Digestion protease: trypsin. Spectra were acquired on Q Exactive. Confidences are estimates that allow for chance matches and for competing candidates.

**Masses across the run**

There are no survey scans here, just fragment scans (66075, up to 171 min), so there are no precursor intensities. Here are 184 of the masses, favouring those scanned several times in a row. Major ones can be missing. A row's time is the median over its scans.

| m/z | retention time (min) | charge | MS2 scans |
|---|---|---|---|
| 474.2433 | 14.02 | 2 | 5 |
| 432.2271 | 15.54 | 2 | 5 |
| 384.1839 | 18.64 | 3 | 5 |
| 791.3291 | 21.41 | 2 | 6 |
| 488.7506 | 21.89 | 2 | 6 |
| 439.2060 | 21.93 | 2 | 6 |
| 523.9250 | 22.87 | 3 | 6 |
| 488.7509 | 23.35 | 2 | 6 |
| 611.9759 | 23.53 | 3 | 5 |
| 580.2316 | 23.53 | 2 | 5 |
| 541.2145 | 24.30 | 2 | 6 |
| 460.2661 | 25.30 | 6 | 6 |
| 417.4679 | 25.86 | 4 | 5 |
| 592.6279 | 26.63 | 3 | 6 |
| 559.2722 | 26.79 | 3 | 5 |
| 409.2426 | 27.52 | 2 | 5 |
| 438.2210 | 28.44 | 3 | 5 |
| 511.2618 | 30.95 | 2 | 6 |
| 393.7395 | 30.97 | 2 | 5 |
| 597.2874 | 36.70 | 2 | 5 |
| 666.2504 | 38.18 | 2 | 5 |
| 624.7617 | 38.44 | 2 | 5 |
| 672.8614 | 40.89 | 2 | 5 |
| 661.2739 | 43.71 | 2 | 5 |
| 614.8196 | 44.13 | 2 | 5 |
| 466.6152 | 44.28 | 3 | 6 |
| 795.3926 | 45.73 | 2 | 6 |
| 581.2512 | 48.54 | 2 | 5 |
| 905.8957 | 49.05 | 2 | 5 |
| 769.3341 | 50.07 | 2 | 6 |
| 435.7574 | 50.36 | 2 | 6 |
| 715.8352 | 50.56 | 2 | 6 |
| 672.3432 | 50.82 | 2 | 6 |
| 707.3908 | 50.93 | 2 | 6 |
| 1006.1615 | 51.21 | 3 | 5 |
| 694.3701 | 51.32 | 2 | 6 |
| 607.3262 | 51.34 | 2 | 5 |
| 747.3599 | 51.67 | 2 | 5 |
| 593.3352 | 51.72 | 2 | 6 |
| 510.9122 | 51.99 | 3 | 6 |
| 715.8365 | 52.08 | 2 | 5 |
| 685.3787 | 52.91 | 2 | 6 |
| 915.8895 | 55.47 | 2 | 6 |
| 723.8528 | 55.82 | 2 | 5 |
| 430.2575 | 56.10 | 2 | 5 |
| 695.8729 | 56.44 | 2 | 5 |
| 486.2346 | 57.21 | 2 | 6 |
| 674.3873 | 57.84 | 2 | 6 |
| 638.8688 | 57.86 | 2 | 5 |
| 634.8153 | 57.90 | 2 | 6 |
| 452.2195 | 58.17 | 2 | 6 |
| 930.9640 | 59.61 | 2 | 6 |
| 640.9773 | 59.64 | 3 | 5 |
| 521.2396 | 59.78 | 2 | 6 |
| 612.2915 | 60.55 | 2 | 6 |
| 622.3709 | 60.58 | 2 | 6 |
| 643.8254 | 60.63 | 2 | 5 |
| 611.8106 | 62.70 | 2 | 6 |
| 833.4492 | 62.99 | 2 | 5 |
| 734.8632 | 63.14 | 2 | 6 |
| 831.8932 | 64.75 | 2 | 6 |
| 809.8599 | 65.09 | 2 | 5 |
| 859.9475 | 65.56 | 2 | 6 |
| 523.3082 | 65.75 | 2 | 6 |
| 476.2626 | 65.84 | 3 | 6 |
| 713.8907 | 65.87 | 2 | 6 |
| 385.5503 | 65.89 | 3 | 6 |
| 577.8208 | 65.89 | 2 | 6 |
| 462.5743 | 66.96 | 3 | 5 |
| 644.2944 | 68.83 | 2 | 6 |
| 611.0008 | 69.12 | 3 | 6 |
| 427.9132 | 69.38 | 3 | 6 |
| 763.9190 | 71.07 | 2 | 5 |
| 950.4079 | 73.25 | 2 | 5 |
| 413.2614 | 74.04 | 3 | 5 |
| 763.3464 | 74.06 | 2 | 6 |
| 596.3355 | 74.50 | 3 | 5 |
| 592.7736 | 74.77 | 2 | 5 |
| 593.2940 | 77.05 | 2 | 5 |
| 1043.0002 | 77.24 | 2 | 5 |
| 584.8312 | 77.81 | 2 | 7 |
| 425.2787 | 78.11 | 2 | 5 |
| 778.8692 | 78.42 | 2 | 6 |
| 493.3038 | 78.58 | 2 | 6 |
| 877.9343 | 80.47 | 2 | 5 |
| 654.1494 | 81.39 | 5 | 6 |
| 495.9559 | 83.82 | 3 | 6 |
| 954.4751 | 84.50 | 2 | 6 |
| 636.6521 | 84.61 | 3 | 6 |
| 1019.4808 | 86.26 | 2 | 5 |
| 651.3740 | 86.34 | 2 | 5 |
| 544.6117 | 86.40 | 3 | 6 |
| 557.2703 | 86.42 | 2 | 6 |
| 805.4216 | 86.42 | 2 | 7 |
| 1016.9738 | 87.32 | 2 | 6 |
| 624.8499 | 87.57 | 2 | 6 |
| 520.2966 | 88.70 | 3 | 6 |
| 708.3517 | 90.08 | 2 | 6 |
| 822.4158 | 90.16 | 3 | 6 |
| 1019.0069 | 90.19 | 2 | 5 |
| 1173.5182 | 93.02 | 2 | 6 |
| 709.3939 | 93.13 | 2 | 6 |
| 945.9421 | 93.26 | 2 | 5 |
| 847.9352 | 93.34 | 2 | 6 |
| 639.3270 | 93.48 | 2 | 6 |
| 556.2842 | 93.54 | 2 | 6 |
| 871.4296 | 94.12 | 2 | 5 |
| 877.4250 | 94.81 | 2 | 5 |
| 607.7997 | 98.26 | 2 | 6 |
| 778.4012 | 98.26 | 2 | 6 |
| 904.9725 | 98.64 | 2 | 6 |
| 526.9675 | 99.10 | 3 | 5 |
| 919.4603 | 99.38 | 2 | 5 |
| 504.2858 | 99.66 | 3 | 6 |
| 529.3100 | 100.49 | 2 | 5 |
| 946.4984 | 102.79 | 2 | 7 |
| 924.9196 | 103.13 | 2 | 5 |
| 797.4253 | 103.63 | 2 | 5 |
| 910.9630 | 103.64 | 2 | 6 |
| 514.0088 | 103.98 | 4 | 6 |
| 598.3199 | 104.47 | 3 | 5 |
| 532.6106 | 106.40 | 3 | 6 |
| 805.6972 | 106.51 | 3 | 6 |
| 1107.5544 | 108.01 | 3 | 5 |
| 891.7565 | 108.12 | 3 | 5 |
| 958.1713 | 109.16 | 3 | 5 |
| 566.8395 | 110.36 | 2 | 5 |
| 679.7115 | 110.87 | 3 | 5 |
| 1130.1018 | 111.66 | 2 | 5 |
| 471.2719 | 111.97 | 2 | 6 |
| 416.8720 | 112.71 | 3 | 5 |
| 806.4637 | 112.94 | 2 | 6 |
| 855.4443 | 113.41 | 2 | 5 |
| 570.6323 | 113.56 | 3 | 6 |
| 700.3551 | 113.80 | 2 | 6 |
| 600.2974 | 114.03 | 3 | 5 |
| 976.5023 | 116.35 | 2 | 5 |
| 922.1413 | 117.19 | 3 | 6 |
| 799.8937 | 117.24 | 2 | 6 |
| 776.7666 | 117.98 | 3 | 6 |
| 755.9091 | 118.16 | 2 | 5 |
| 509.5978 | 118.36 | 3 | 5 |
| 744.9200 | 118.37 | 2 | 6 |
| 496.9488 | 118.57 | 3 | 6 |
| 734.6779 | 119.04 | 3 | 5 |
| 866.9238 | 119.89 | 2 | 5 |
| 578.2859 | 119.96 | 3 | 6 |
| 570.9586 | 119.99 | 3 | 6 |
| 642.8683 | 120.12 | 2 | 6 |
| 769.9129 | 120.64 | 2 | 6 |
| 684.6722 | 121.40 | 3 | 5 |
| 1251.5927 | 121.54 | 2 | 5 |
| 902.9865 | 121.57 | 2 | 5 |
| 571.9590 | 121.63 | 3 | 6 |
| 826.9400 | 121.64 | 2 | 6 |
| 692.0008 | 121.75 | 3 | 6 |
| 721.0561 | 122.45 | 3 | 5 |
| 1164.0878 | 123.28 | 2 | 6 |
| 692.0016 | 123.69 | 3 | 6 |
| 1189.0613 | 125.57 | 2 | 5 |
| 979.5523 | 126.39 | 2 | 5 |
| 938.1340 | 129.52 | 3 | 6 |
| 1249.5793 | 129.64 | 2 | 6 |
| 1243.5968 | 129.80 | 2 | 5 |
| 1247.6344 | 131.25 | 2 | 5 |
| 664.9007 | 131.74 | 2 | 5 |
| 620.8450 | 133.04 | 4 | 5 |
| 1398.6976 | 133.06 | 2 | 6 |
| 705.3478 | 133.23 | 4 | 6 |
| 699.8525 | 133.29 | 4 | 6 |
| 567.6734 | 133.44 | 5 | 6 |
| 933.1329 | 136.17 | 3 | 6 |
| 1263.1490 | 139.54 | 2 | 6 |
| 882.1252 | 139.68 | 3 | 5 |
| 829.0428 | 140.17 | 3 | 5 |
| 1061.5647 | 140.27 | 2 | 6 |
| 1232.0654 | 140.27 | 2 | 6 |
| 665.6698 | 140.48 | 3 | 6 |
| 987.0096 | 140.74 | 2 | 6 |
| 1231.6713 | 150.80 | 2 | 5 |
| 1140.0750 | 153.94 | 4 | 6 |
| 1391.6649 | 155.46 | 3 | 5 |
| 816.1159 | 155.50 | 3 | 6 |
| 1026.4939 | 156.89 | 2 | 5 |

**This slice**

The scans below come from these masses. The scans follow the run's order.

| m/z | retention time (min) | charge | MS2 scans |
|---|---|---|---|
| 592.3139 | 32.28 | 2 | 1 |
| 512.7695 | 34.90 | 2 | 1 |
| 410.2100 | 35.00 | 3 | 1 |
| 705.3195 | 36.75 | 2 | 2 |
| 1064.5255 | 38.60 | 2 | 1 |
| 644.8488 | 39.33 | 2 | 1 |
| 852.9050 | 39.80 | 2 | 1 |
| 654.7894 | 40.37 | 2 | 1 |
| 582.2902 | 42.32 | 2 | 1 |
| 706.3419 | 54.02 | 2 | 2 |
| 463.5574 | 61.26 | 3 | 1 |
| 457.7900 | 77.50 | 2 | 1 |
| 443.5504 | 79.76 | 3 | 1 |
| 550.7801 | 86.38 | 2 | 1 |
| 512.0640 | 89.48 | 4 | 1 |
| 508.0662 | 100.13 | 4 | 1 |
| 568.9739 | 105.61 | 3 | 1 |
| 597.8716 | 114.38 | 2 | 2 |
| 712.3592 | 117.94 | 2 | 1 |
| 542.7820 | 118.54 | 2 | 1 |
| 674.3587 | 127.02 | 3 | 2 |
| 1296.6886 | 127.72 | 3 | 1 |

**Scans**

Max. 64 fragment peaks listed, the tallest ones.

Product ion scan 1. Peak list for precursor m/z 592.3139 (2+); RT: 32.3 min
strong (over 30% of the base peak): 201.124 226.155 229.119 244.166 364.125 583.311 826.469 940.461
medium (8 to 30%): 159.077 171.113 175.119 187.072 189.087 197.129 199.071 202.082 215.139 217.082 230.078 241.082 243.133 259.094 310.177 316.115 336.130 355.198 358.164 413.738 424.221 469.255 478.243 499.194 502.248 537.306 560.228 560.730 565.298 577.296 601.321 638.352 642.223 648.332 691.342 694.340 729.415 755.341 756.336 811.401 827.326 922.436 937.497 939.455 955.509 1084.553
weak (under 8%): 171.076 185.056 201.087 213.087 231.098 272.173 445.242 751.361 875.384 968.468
Marked peaks:
244.166: y2 +PK
502.248: y4 +EE
601.321: y5 +V
729.415: y6 +K
826.469: y7 +P
413.738: y7++
955.509: y8 +E
1084.553: y9 +E
229.119: b2 +VE
358.164: b3 +E
583.311: b5 +PK
940.461: b8 +VEE
226.155: y2-H2O
355.198: y3-H2O
937.497: y8-H2O
469.255: y8-H2O++
565.298: b5-H2O
201.124: a2
231.098: int EE-CO
241.082: int EE-H2O
259.094: int EE
Proposed peptide: VEEPKVEEPK, confident, 99%

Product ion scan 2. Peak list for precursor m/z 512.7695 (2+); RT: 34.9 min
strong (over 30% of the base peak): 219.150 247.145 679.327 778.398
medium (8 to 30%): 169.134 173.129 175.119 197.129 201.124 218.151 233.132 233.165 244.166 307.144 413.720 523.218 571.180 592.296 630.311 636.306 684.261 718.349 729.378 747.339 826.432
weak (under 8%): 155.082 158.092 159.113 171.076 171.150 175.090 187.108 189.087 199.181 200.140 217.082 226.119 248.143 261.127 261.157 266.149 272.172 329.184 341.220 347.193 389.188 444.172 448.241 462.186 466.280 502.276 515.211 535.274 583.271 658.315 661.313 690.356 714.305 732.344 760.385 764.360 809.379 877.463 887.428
Marked peaks:
218.151: y2 +AK
347.193: y3 +E
448.241: y4 +T
535.274: y5 +S
592.296: y6 +G
679.327: y7 +S
778.398: y8 +V
877.463: y9 +V
247.145: b2 +FV
200.140: y2-H2O
201.124: y2-NH3
329.184: y3-H2O
661.313: y7-H2O
760.385: y8-H2O
219.150: a2
159.113: int VS-CO
171.076: int ST-H2O
187.108: int VS
189.087: int ST
Proposed peptide: FVVSGSTEAK, confident, 99%

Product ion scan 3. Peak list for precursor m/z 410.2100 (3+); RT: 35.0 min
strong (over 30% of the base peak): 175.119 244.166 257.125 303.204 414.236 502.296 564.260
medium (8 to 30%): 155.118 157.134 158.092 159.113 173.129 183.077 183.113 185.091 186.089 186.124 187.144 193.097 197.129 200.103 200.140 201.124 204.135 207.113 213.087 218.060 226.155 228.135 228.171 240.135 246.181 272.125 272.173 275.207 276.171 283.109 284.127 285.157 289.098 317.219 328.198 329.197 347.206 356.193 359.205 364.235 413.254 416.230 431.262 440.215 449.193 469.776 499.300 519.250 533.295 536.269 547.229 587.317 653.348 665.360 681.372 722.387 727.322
Marked peaks:
246.181: y2 +VK
303.204: y3 +G
431.262: y4 +Q
502.296: y5 +A
665.360: y6 +Y
722.387: y7 +G
276.171: b2 +KF
347.206: b3 +A
564.260: b5 +C(+57.02)G
727.322: b6 +Y
228.171: y2-H2O
414.236: y4-NH3
329.197: b3-H2O
547.229: b5-NH3
536.269: a5
257.125: int AQG
285.157: int QGV
289.098: int AC(+57.02)G
356.193: int AQGV
Proposed peptide: KFAC(+57.02)GYAQGVK, confident, 99%

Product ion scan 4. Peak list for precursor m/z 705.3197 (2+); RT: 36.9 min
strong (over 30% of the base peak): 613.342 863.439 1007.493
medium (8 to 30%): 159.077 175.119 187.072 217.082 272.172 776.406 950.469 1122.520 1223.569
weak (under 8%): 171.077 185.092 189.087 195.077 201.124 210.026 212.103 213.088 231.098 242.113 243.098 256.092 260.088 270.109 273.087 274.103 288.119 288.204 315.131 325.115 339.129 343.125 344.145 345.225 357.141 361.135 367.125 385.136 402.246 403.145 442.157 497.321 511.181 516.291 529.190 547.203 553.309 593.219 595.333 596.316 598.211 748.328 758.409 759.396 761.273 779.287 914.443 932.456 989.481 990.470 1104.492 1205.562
Marked peaks:
175.119: y1 +R
288.204: y2 +L
345.225: y3 +G
402.246: y4 +G
516.291: y5 +N
613.342: y6 +P
776.406: y7 +Y
863.439: y8 +S
950.469: y9 +S
1007.493: y10 +G
1122.520: y11 +D
1223.569: y12 +T
187.072: b2 +GE
288.119: b3 +T
403.145: b4 +D
547.203: b6 +GS
596.316: y6-NH3
932.456: y9-H2O
989.481: y10-H2O
990.470: y10-NH3
1205.562: y12-H2O
270.109: b3-H2O
385.136: b4-H2O
442.157: b5-H2O
529.190: b6-H2O
779.287: b8-H2O
159.077: a2
189.087: int TD-CO
212.103: int PN
213.088: int ET-H2O
217.082: int TD
231.098: int ET
256.092: int TDG-H2O
260.088: int DGS
274.103: int TDG
361.135: int TDGS
Proposed peptide: GETDGSSYPNGGLR, confident, 99%

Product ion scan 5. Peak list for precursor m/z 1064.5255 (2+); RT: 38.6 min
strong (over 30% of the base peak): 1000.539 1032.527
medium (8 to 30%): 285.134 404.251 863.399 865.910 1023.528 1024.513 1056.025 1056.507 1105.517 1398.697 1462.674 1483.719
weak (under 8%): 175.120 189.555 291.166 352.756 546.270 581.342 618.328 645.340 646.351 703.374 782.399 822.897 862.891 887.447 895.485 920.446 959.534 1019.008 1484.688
Marked peaks:
291.166: y3 +GSK
404.251: y4 +I
646.351: y6 +NQ
703.374: y7 +G
863.399: y8 +C(+57.02)
1105.517: y11 +GGQ
546.270: b4
895.485: b7 +LHV
1023.528: b8 +Q
862.891: b15++
1032.527: precursor-CH4SO++
1056.025: precursor-NH3++
Proposed peptide: M(+15.99)REILHVQGGQC(+57.02)GNQIGSK, possible, 40%

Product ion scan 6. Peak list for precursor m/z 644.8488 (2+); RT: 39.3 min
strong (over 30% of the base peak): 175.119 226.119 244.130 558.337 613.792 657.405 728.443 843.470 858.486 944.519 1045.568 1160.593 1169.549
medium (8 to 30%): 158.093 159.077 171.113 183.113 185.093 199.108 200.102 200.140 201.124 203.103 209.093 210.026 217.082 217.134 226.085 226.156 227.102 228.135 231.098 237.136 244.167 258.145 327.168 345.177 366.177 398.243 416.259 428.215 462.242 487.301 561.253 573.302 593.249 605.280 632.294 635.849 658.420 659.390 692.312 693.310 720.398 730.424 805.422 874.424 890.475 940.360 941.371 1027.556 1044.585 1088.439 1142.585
Marked peaks:
175.119: y1 +R
416.259: y3 +QL
487.301: y4 +A
558.337: y5 +A
657.405: y6 +V
728.443: y7 +A
843.470: y8 +D
944.519: y9 +T
1045.568: y10 +T
1160.593: y11 +D
244.130: b2 +KD
345.177: b3 +T
561.253: b5 +TD
632.294: b6 +A
158.093: y1-NH3
1027.556: y10-H2O
1142.585: y11-H2O
226.119: b2-H2O
227.102: b2-NH3
327.168: b3-H2O
428.215: b4-H2O
171.113: int AV
185.093: int TT-H2O
200.102: int AQ
203.103: int TT
217.082: int DT
Proposed peptide: KDTTDAVAAQLR, confident, 99%

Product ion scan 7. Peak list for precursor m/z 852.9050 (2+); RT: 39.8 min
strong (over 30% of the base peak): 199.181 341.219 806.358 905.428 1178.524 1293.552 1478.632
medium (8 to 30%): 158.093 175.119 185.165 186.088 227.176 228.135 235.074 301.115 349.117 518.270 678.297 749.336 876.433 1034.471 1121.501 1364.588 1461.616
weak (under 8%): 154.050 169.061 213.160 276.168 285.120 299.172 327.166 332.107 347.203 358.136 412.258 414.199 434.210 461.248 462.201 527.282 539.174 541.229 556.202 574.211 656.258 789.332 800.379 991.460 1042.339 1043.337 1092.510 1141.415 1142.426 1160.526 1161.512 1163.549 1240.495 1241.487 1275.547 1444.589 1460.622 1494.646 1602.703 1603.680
Marked peaks:
175.119: y1 +R
276.168: y2 +T
347.203: y3 +A
461.248: y4 +N
518.270: y5 +G
678.297: y6 +C(+57.02)
749.336: y7 +A
806.358: y8 +G
905.428: y9 +V
1034.471: y10 +E
1121.501: y11 +S
1178.524: y12 +G
1293.552: y13 +D
1364.588: y14 +A
1478.632: y15 +N
227.176: b2 +II
341.219: b3 +N
412.258: b4 +A
527.282: b5 +D
800.379: b8 +GSE
158.093: y1-NH3
789.332: y8-NH3
1275.547: y13-H2O
1460.622: y15-H2O
1461.616: y15-NH3
199.181: a2
186.088: int NA
228.135: int IN
299.172: int INA
301.115: int NAD
358.136: int NADG
414.199: int INAD
Proposed peptide: IINADGSEVGAC(+57.02)GNATR, confident, 99%

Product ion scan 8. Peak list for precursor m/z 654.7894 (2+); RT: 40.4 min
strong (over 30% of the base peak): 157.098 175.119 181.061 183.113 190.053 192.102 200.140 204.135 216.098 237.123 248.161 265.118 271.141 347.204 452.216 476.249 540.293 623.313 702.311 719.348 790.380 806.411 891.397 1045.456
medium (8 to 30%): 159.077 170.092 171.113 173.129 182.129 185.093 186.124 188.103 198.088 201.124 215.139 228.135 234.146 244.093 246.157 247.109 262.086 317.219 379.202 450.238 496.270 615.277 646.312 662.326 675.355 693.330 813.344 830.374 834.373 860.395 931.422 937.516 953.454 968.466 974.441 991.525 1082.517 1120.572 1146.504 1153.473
Marked peaks:
175.119: y1 +R
246.157: y2 +A
347.204: y3 +T
476.249: y4 +E
662.326: y5 +W
719.348: y6 +G
834.373: y7 +D
891.397: y8 +G
157.098: b2 +GV
271.141: b3 +N
974.441: y9-CH4SO
Proposed peptide: GVNM(+15.99)GDGWETAR, confident, 99%

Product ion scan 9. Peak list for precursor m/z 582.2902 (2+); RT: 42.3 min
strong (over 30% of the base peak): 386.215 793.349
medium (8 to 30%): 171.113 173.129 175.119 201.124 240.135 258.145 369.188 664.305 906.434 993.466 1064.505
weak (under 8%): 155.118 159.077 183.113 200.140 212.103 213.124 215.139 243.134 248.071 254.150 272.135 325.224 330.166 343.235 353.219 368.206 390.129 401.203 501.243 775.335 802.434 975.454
Marked peaks:
175.119: y1 +R
386.215: y3 +PN
501.243: y4 +D
664.305: y5 +Y
793.349: y6 +E
906.434: y7 +I
993.466: y8 +S
1064.505: y9 +A
171.113: b2 +VA
258.145: b3 +S
272.135: y2-NH3
368.206: y3-H2O
369.188: y3-NH3
775.335: y6-H2O
975.454: y8-H2O
240.135: b3-H2O
353.219: b4-H2O
159.077: int AS
173.129: int SI-CO
183.113: int SI-H2O
201.124: int SI
212.103: int PN
215.139: int IE-CO
243.134: int IE
330.166: int SIE
401.203: int ASIE
Proposed peptide: VASIEYDPNR, confident, 99%

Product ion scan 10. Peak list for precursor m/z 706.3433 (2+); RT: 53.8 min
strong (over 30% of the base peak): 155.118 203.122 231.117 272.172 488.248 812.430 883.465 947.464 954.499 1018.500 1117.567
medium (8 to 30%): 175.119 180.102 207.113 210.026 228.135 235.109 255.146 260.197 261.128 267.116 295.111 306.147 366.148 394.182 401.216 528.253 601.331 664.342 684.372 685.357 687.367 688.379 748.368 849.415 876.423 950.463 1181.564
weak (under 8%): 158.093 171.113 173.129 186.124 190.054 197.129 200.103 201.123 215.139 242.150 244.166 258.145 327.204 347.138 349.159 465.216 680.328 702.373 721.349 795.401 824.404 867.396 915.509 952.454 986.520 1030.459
Marked peaks:
175.119: y1 +R
272.172: y2 +P
876.423: y7
947.464: y8 +A
1018.500: y9 +A
1181.564: y10 +Y
231.117: b2 +VM
394.182: b3 +Y
465.216: b4 +A
158.093: y1-NH3
255.146: y2-NH3
812.430: y7-CH4SO
883.465: y8-CH4SO
954.499: y9-CH4SO
1117.567: y10-CH4SO
203.122: a2
306.147: int YAA
366.148: int MYA
Proposed peptide: VMYAAEM(+15.99)LSQPR, confident, 99%

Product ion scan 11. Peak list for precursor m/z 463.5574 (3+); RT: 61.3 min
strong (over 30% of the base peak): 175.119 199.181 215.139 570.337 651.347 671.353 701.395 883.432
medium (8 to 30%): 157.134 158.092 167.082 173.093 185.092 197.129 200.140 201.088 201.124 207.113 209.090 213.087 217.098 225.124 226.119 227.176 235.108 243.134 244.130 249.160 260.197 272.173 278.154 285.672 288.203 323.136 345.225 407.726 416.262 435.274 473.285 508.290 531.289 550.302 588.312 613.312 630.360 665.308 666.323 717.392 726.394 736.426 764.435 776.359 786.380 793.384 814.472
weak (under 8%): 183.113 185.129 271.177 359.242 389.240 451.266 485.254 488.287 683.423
Marked peaks:
175.119: y1 +R
288.203: y2 +L
451.266: y3 +Y
508.290: y4 +G
671.353: y5 +Y
786.380: y6 +D
883.432: y7 +P
158.092: y1-NH3
271.177: y2-NH3
235.108: a2
Proposed peptide: FDDKPDYGYLR, confident, 99%

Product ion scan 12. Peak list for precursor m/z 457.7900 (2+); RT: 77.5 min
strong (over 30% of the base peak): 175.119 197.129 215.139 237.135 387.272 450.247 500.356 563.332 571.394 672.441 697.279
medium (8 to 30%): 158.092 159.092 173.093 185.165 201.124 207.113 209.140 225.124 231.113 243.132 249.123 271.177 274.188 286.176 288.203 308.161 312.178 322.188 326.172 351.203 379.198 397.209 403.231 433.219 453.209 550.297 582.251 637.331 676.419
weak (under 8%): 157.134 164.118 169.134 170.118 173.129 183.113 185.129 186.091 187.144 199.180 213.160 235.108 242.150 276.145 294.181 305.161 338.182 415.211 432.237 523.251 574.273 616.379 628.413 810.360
Marked peaks:
175.119: y1 +R
288.203: y2 +L
387.272: y3 +V
500.356: y4 +L
571.394: y5 +A
672.441: y6 +T
243.132: b2 +EI
158.092: y1-NH3
271.177: y2-NH3
225.124: b2-H2O
326.172: b3-H2O
397.209: b4-H2O
215.139: a2
157.134: int AL-CO
173.093: int TA
185.129: int AL
185.165: int LV-CO
213.160: int LV
286.176: int ITA
Proposed peptide: EITALVLR, probable, 95%

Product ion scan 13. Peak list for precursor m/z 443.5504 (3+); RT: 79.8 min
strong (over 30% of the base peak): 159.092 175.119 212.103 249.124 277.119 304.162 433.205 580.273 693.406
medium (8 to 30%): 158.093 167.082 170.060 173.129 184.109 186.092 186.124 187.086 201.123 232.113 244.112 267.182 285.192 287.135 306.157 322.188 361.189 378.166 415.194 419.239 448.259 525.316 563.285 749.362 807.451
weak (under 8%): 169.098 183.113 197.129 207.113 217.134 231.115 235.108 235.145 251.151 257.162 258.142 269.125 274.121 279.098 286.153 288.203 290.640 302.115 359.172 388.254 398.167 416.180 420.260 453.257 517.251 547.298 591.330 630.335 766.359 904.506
Marked peaks:
175.119: y1 +R
304.162: y2 +E
433.205: y3 +E
580.273: y4 +F
290.640: y4++
766.359: y5 +W
186.124: b2 +GK
285.192: b3 +V
448.259: b4 +Y
563.285: b5 +D
749.362: b6 +W
158.093: y1-NH3
286.153: y2-H2O
287.135: y2-NH3
415.194: y3-H2O
416.180: y3-NH3
169.098: b2-NH3
267.182: b3-H2O
420.260: a4
249.124: int FE-CO
274.121: int DW-CO
277.119: int FE
279.098: int YD
302.115: int DW
378.166: int VYD
159.092: imm W
Proposed peptide: GKVYDWFEER, confident, 99%

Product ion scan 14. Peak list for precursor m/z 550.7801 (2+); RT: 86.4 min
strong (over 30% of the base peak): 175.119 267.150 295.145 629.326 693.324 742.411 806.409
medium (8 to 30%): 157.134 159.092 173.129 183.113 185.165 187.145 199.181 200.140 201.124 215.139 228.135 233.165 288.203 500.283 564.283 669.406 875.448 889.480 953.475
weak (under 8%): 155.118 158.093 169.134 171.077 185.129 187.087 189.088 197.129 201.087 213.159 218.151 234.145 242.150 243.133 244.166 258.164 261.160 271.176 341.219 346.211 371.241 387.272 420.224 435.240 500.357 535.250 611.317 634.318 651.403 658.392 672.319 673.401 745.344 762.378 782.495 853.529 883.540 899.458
Marked peaks:
175.119: y1 +R
288.203: y2 +L
435.240: y3 +M(+15.99)
564.283: y4 +E
693.324: y5 +E
806.409: y6 +I
953.475: y7 +F
295.145: b2 +FF
158.093: y1-NH3
271.176: y2-NH3
371.241: y3-CH4SO
500.283: y4-CH4SO
629.326: y5-CH4SO
742.411: y6-CH4SO
889.480: y7-CH4SO
267.150: a2
Proposed peptide: FFIEEM(+15.99)LR, confident, 99%

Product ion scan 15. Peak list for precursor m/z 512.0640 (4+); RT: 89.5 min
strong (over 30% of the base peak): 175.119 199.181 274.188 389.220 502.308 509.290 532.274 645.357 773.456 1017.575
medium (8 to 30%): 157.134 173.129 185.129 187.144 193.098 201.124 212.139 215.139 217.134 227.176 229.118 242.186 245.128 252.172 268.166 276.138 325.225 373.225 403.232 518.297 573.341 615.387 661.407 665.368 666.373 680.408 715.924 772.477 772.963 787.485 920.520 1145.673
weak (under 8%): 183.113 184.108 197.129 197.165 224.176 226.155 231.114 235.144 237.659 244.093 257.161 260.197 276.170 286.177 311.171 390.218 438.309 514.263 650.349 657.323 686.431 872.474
Marked peaks:
175.119: y1 +R
274.188: y2 +V
403.232: y3 +E
532.274: y4 +E
645.357: y5 +L
773.456: y6 +K
920.520: y7 +F
1017.575: y8 +P
509.290: y8++
1145.673: y9 +K
573.341: y9++
680.408: y11++ +TI
715.924: y12++ +A
772.477: y13++ +I
276.138: b2 +M(+15.99)K
389.220: b3 +L
502.308: b4 +I
615.387: b5 +I
686.431: b6 +A
787.485: b7 +T
257.161: y2-NH3
514.263: y4-H2O
212.139: b2-CH4SO
325.225: b3-CH4SO
438.309: b4-CH4SO
157.134: int IA-CO
185.129: int IA
187.144: int TI-CO
197.129: int TI-H2O
199.181: int LI-CO
201.124: int EV-CO
215.139: int TI
217.134: int PF-CO
226.155: int KP
227.176: int LI
229.118: int EV
242.186: int KL
245.128: int PF
268.166: int IAT-H2O
276.170: int FK
286.177: int IAT
373.225: int KPF
518.297: int FKLE
Proposed peptide: M(+15.99)KLIIATIKPFKLEEVR, confident, 99%

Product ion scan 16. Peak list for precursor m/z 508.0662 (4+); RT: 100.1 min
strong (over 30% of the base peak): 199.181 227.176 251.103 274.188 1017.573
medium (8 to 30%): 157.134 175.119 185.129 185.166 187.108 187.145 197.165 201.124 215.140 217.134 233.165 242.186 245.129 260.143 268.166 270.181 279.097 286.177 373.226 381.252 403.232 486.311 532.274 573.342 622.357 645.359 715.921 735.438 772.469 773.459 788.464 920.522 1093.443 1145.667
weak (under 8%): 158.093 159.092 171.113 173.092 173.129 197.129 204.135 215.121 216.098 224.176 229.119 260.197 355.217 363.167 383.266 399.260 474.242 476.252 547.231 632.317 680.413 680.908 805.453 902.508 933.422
Against scan 15, this peptide measures about 15.99 Da lighter. Recurring here: that scan's y6, y7, y8, y9, y9++, y11++, y12++ and y13++. Shifted by that mass: that scan's b2 to 260.143, b3 to 373.226, b4 to 486.311.
Marked peaks:
175.119: y1 +R
274.188: y2 +V
403.232: y3 +E
532.274: y4 +E
645.359: y5 +L
773.459: y6 +K
920.522: y7 +F
1017.573: y8 +P
1145.667: y9 +K
573.342: y9++
680.413: y11++ +TI
715.921: y12++ +A
772.469: y13++ +I
260.143: b2 +MK
373.226: b3 +L
486.311: b4 +I
158.093: y1-NH3
902.508: y7-H2O
355.217: b3-H2O
157.134: int IA-CO
173.092: int AT
185.129: int IA
187.145: int TI-CO
197.129: int TI-H2O
199.181: int LI-CO
201.124: int EV-CO
215.140: int TI
217.134: int PF-CO
227.176: int LI
229.119: int EV
242.186: int KL
245.129: int PF
268.166: int IAT-H2O
286.177: int IAT
399.260: int IIAT
680.908: y11++ isotope
Proposed peptide: MKLIIATIKPFKLEEVR, confident, 99%

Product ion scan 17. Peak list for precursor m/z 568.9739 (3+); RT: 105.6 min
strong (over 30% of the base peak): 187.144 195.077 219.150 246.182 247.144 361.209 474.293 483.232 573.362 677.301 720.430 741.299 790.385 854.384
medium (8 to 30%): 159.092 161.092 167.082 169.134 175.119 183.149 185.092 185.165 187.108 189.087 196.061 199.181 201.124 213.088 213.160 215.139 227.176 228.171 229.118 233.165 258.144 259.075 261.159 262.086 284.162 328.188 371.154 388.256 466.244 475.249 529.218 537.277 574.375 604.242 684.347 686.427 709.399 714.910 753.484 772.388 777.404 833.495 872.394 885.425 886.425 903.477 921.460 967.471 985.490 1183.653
Marked peaks:
246.182: y2 +VK
361.209: y3 +D
474.293: y4 +I
573.362: y5 +V
720.430: y6 +F
714.910: y13++
872.394: b8
228.171: y2-H2O
213.088: b2-CH4SO
259.075: b2-H2O
483.232: b5-CH4SO
529.218: b5-H2O
741.299: b7-H2O
371.154: b7-H2O++
854.384: b8-H2O
967.471: b9-H2O
262.086: int M(+15.99)GG
328.188: int VID
Proposed peptide: EM(+15.99)GGRPDLIFVIDVK, confident, 99%

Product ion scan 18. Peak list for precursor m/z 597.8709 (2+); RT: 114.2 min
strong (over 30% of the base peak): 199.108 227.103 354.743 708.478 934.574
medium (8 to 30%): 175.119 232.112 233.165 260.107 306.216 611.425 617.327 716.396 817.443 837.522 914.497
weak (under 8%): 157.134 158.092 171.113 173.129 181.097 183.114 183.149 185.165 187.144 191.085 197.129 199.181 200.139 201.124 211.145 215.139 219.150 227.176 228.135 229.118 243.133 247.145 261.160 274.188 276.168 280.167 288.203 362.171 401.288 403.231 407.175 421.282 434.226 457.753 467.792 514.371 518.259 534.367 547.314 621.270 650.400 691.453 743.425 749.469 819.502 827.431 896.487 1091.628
Marked peaks:
175.119: y1 +R
288.203: y2 +I
401.288: y3 +L
514.371: y4 +I
611.425: y5 +P
306.216: y5++
708.478: y6 +P
354.743: y6++
837.522: y7 +E
934.574: y8 +P
467.792: y8++
261.160: b2 +LF
158.092: y1-NH3
691.453: y6-NH3
233.165: a2
183.149: int PI-CO
199.108: int PE-CO
199.181: int IL-CO
211.145: int PI
227.103: int PE
227.176: int IL
421.282: int PPIL
534.367: int PPILI
Proposed peptide: LFPEPPILIR, confident, 99%

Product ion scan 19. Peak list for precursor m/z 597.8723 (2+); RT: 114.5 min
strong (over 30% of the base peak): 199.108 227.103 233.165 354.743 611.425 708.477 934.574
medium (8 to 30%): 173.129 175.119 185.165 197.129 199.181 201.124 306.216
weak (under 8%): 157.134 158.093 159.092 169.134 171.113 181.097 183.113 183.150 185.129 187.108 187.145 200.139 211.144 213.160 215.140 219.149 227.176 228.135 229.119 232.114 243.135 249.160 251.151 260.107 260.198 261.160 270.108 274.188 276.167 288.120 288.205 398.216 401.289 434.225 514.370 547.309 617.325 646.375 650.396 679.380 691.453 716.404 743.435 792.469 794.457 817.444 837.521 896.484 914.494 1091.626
Same precursor as scan 18 and at about the same time. Recurring here: scan 18's y3, y4, y5, y5++, y6, y6++, y7 and y8.
Marked peaks:
175.119: y1 +R
288.205: y2 +I
401.289: y3 +L
514.370: y4 +I
611.425: y5 +P
306.216: y5++
708.477: y6 +P
354.743: y6++
837.521: y7 +E
934.574: y8 +P
261.160: b2 +LF
158.093: y1-NH3
691.453: y6-NH3
233.165: a2
183.150: int PI-CO
199.108: int PE-CO
199.181: int IL-CO
211.144: int PI
227.103: int PE
227.176: int IL
Proposed peptide: LFPEPPILIR, confident, 99%

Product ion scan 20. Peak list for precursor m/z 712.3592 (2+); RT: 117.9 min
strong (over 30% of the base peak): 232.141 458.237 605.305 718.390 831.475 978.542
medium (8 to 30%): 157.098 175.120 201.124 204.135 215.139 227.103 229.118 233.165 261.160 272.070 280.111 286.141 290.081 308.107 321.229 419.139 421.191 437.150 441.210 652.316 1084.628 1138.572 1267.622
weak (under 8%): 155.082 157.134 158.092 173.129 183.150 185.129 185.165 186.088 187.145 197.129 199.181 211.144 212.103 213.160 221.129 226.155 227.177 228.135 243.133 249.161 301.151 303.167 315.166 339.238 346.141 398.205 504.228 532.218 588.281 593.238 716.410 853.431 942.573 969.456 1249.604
Marked peaks:
175.120: y1 +R
232.141: y2 +G
458.237: y4 +PE
605.305: y5 +F
718.390: y6 +L
831.475: y7 +I
978.542: y8 +F
593.238: b5
1249.604: b11
158.092: y1-NH3
441.210: y4-NH3
588.281: y5-NH3
315.166: a3
199.181: int IL-CO
201.124: int VE-CO
227.103: int PE
227.177: int IL
229.118: int VE
233.165: int FI-CO
261.160: int FI
Proposed peptide: NVECFILFPEGR, confident, 99%

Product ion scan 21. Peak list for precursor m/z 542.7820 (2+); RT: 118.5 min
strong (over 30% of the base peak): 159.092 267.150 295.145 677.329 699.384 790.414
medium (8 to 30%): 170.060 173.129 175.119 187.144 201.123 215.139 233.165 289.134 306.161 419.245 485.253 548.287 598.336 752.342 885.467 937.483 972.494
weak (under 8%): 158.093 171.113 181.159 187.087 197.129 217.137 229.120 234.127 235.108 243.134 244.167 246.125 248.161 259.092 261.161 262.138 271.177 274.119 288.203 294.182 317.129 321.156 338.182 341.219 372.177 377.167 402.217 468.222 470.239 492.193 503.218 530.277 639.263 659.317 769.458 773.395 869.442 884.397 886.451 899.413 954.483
Compared with scan 14, this peptide measures about 16.00 Da lighter. Recurring here: that scan's b2, y1 and y2. Shifted by that mass: scan 14's y3 to 419.245, y4 to 548.287, y5 to 677.329, y6 to 790.414, y7 to 937.483.
Marked peaks:
175.119: y1 +R
288.203: y2 +L
419.245: y3 +M
548.287: y4 +E
677.329: y5 +E
790.414: y6 +I
937.483: y7 +F
295.145: b2 +FF
158.093: y1-NH3
271.177: y2-NH3
402.217: y3-NH3
530.277: y4-H2O
659.317: y5-H2O
267.150: a2
215.139: int IE-CO
233.165: int FI-CO
243.134: int IE
259.092: int EE
261.161: int FI
372.177: int IEE
503.218: int IEEM
Proposed peptide: FFIEEMLR, confident, 99%

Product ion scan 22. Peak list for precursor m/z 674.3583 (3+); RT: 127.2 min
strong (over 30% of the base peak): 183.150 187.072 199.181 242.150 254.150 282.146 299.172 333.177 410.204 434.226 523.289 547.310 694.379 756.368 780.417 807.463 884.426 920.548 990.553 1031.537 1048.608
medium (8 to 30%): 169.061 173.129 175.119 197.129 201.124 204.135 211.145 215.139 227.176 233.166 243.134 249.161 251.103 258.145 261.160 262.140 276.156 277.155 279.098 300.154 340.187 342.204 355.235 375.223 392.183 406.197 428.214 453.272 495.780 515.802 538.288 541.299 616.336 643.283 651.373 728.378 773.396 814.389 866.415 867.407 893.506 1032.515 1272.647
Marked peaks:
204.135: y2 +GK
814.389: y7
1272.647: y11
227.176: b2 +LL
342.204: b3 +D
199.181: a2
Proposed peptide: LLDYIEPTFIHVMQDGK at M+2, possible, 40%

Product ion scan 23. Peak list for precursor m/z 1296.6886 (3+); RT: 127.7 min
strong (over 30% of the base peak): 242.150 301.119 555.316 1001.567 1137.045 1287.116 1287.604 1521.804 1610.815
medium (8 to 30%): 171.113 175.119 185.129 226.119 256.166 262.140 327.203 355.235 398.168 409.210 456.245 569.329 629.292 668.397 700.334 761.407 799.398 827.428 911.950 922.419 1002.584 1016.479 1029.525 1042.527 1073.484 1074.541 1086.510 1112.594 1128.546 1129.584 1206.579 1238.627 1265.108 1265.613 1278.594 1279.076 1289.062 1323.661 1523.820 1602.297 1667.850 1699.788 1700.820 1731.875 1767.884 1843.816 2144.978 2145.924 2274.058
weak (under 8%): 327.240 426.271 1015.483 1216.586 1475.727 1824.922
Marked peaks:
175.119: y1 +R
1001.567: y9
1521.804: y14
761.407: y14++
911.950: y17++ +GED
1610.815: y30++
1731.875: y32++ +EL
171.113: b2 +VA
242.150: b3 +A
355.235: b4 +L
426.271: b5 +A
555.316: b6 +E
668.397: b7 +L
1602.297: y30-NH3++
1112.594: b11-H2O
327.240: a4
256.166: int AAL
327.203: int AALA
Proposed peptide: VAALAELPTTYILTHDSIGVGEDGPTHQPVE(+14.02)TVSSLR, unlikely, 35%

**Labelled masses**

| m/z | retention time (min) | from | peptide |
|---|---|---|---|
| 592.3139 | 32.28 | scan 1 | VEEPKVEEPK |
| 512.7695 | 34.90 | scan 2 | FVVSGSTEAK |
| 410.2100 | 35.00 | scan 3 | KFAC(+57.02)GYAQGVK |
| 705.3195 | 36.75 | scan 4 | GETDGSSYPNGGLR |
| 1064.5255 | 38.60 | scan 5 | M(+15.99)REILHVQGGQC(+57.02)GNQIGSK (only a guess) |
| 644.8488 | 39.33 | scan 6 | KDTTDAVAAQLR |
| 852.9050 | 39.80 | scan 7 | IINADGSEVGAC(+57.02)GNATR |
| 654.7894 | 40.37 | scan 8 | GVNM(+15.99)GDGWETAR |
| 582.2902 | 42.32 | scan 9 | VASIEYDPNR |
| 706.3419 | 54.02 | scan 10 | VMYAAEM(+15.99)LSQPR |
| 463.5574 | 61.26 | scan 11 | FDDKPDYGYLR |
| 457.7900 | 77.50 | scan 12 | EITALVLR |
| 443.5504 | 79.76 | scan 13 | GKVYDWFEER |
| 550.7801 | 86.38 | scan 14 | FFIEEM(+15.99)LR |
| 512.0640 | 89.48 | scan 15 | M(+15.99)KLIIATIKPFKLEEVR |
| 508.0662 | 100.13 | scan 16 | MKLIIATIKPFKLEEVR |
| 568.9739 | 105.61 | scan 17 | EM(+15.99)GGRPDLIFVIDVK |
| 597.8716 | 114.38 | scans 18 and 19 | LFPEPPILIR |
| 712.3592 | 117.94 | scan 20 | NVECFILFPEGR |
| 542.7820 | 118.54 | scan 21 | FFIEEMLR |
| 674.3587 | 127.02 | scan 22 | LLDYIEPTFIHVMQDGK at M+2 (only a guess) |
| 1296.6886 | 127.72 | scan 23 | VAALAELPTTYILTHDSIGVGEDGPTHQPVE(+14.02)TVSSLR (only a guess) |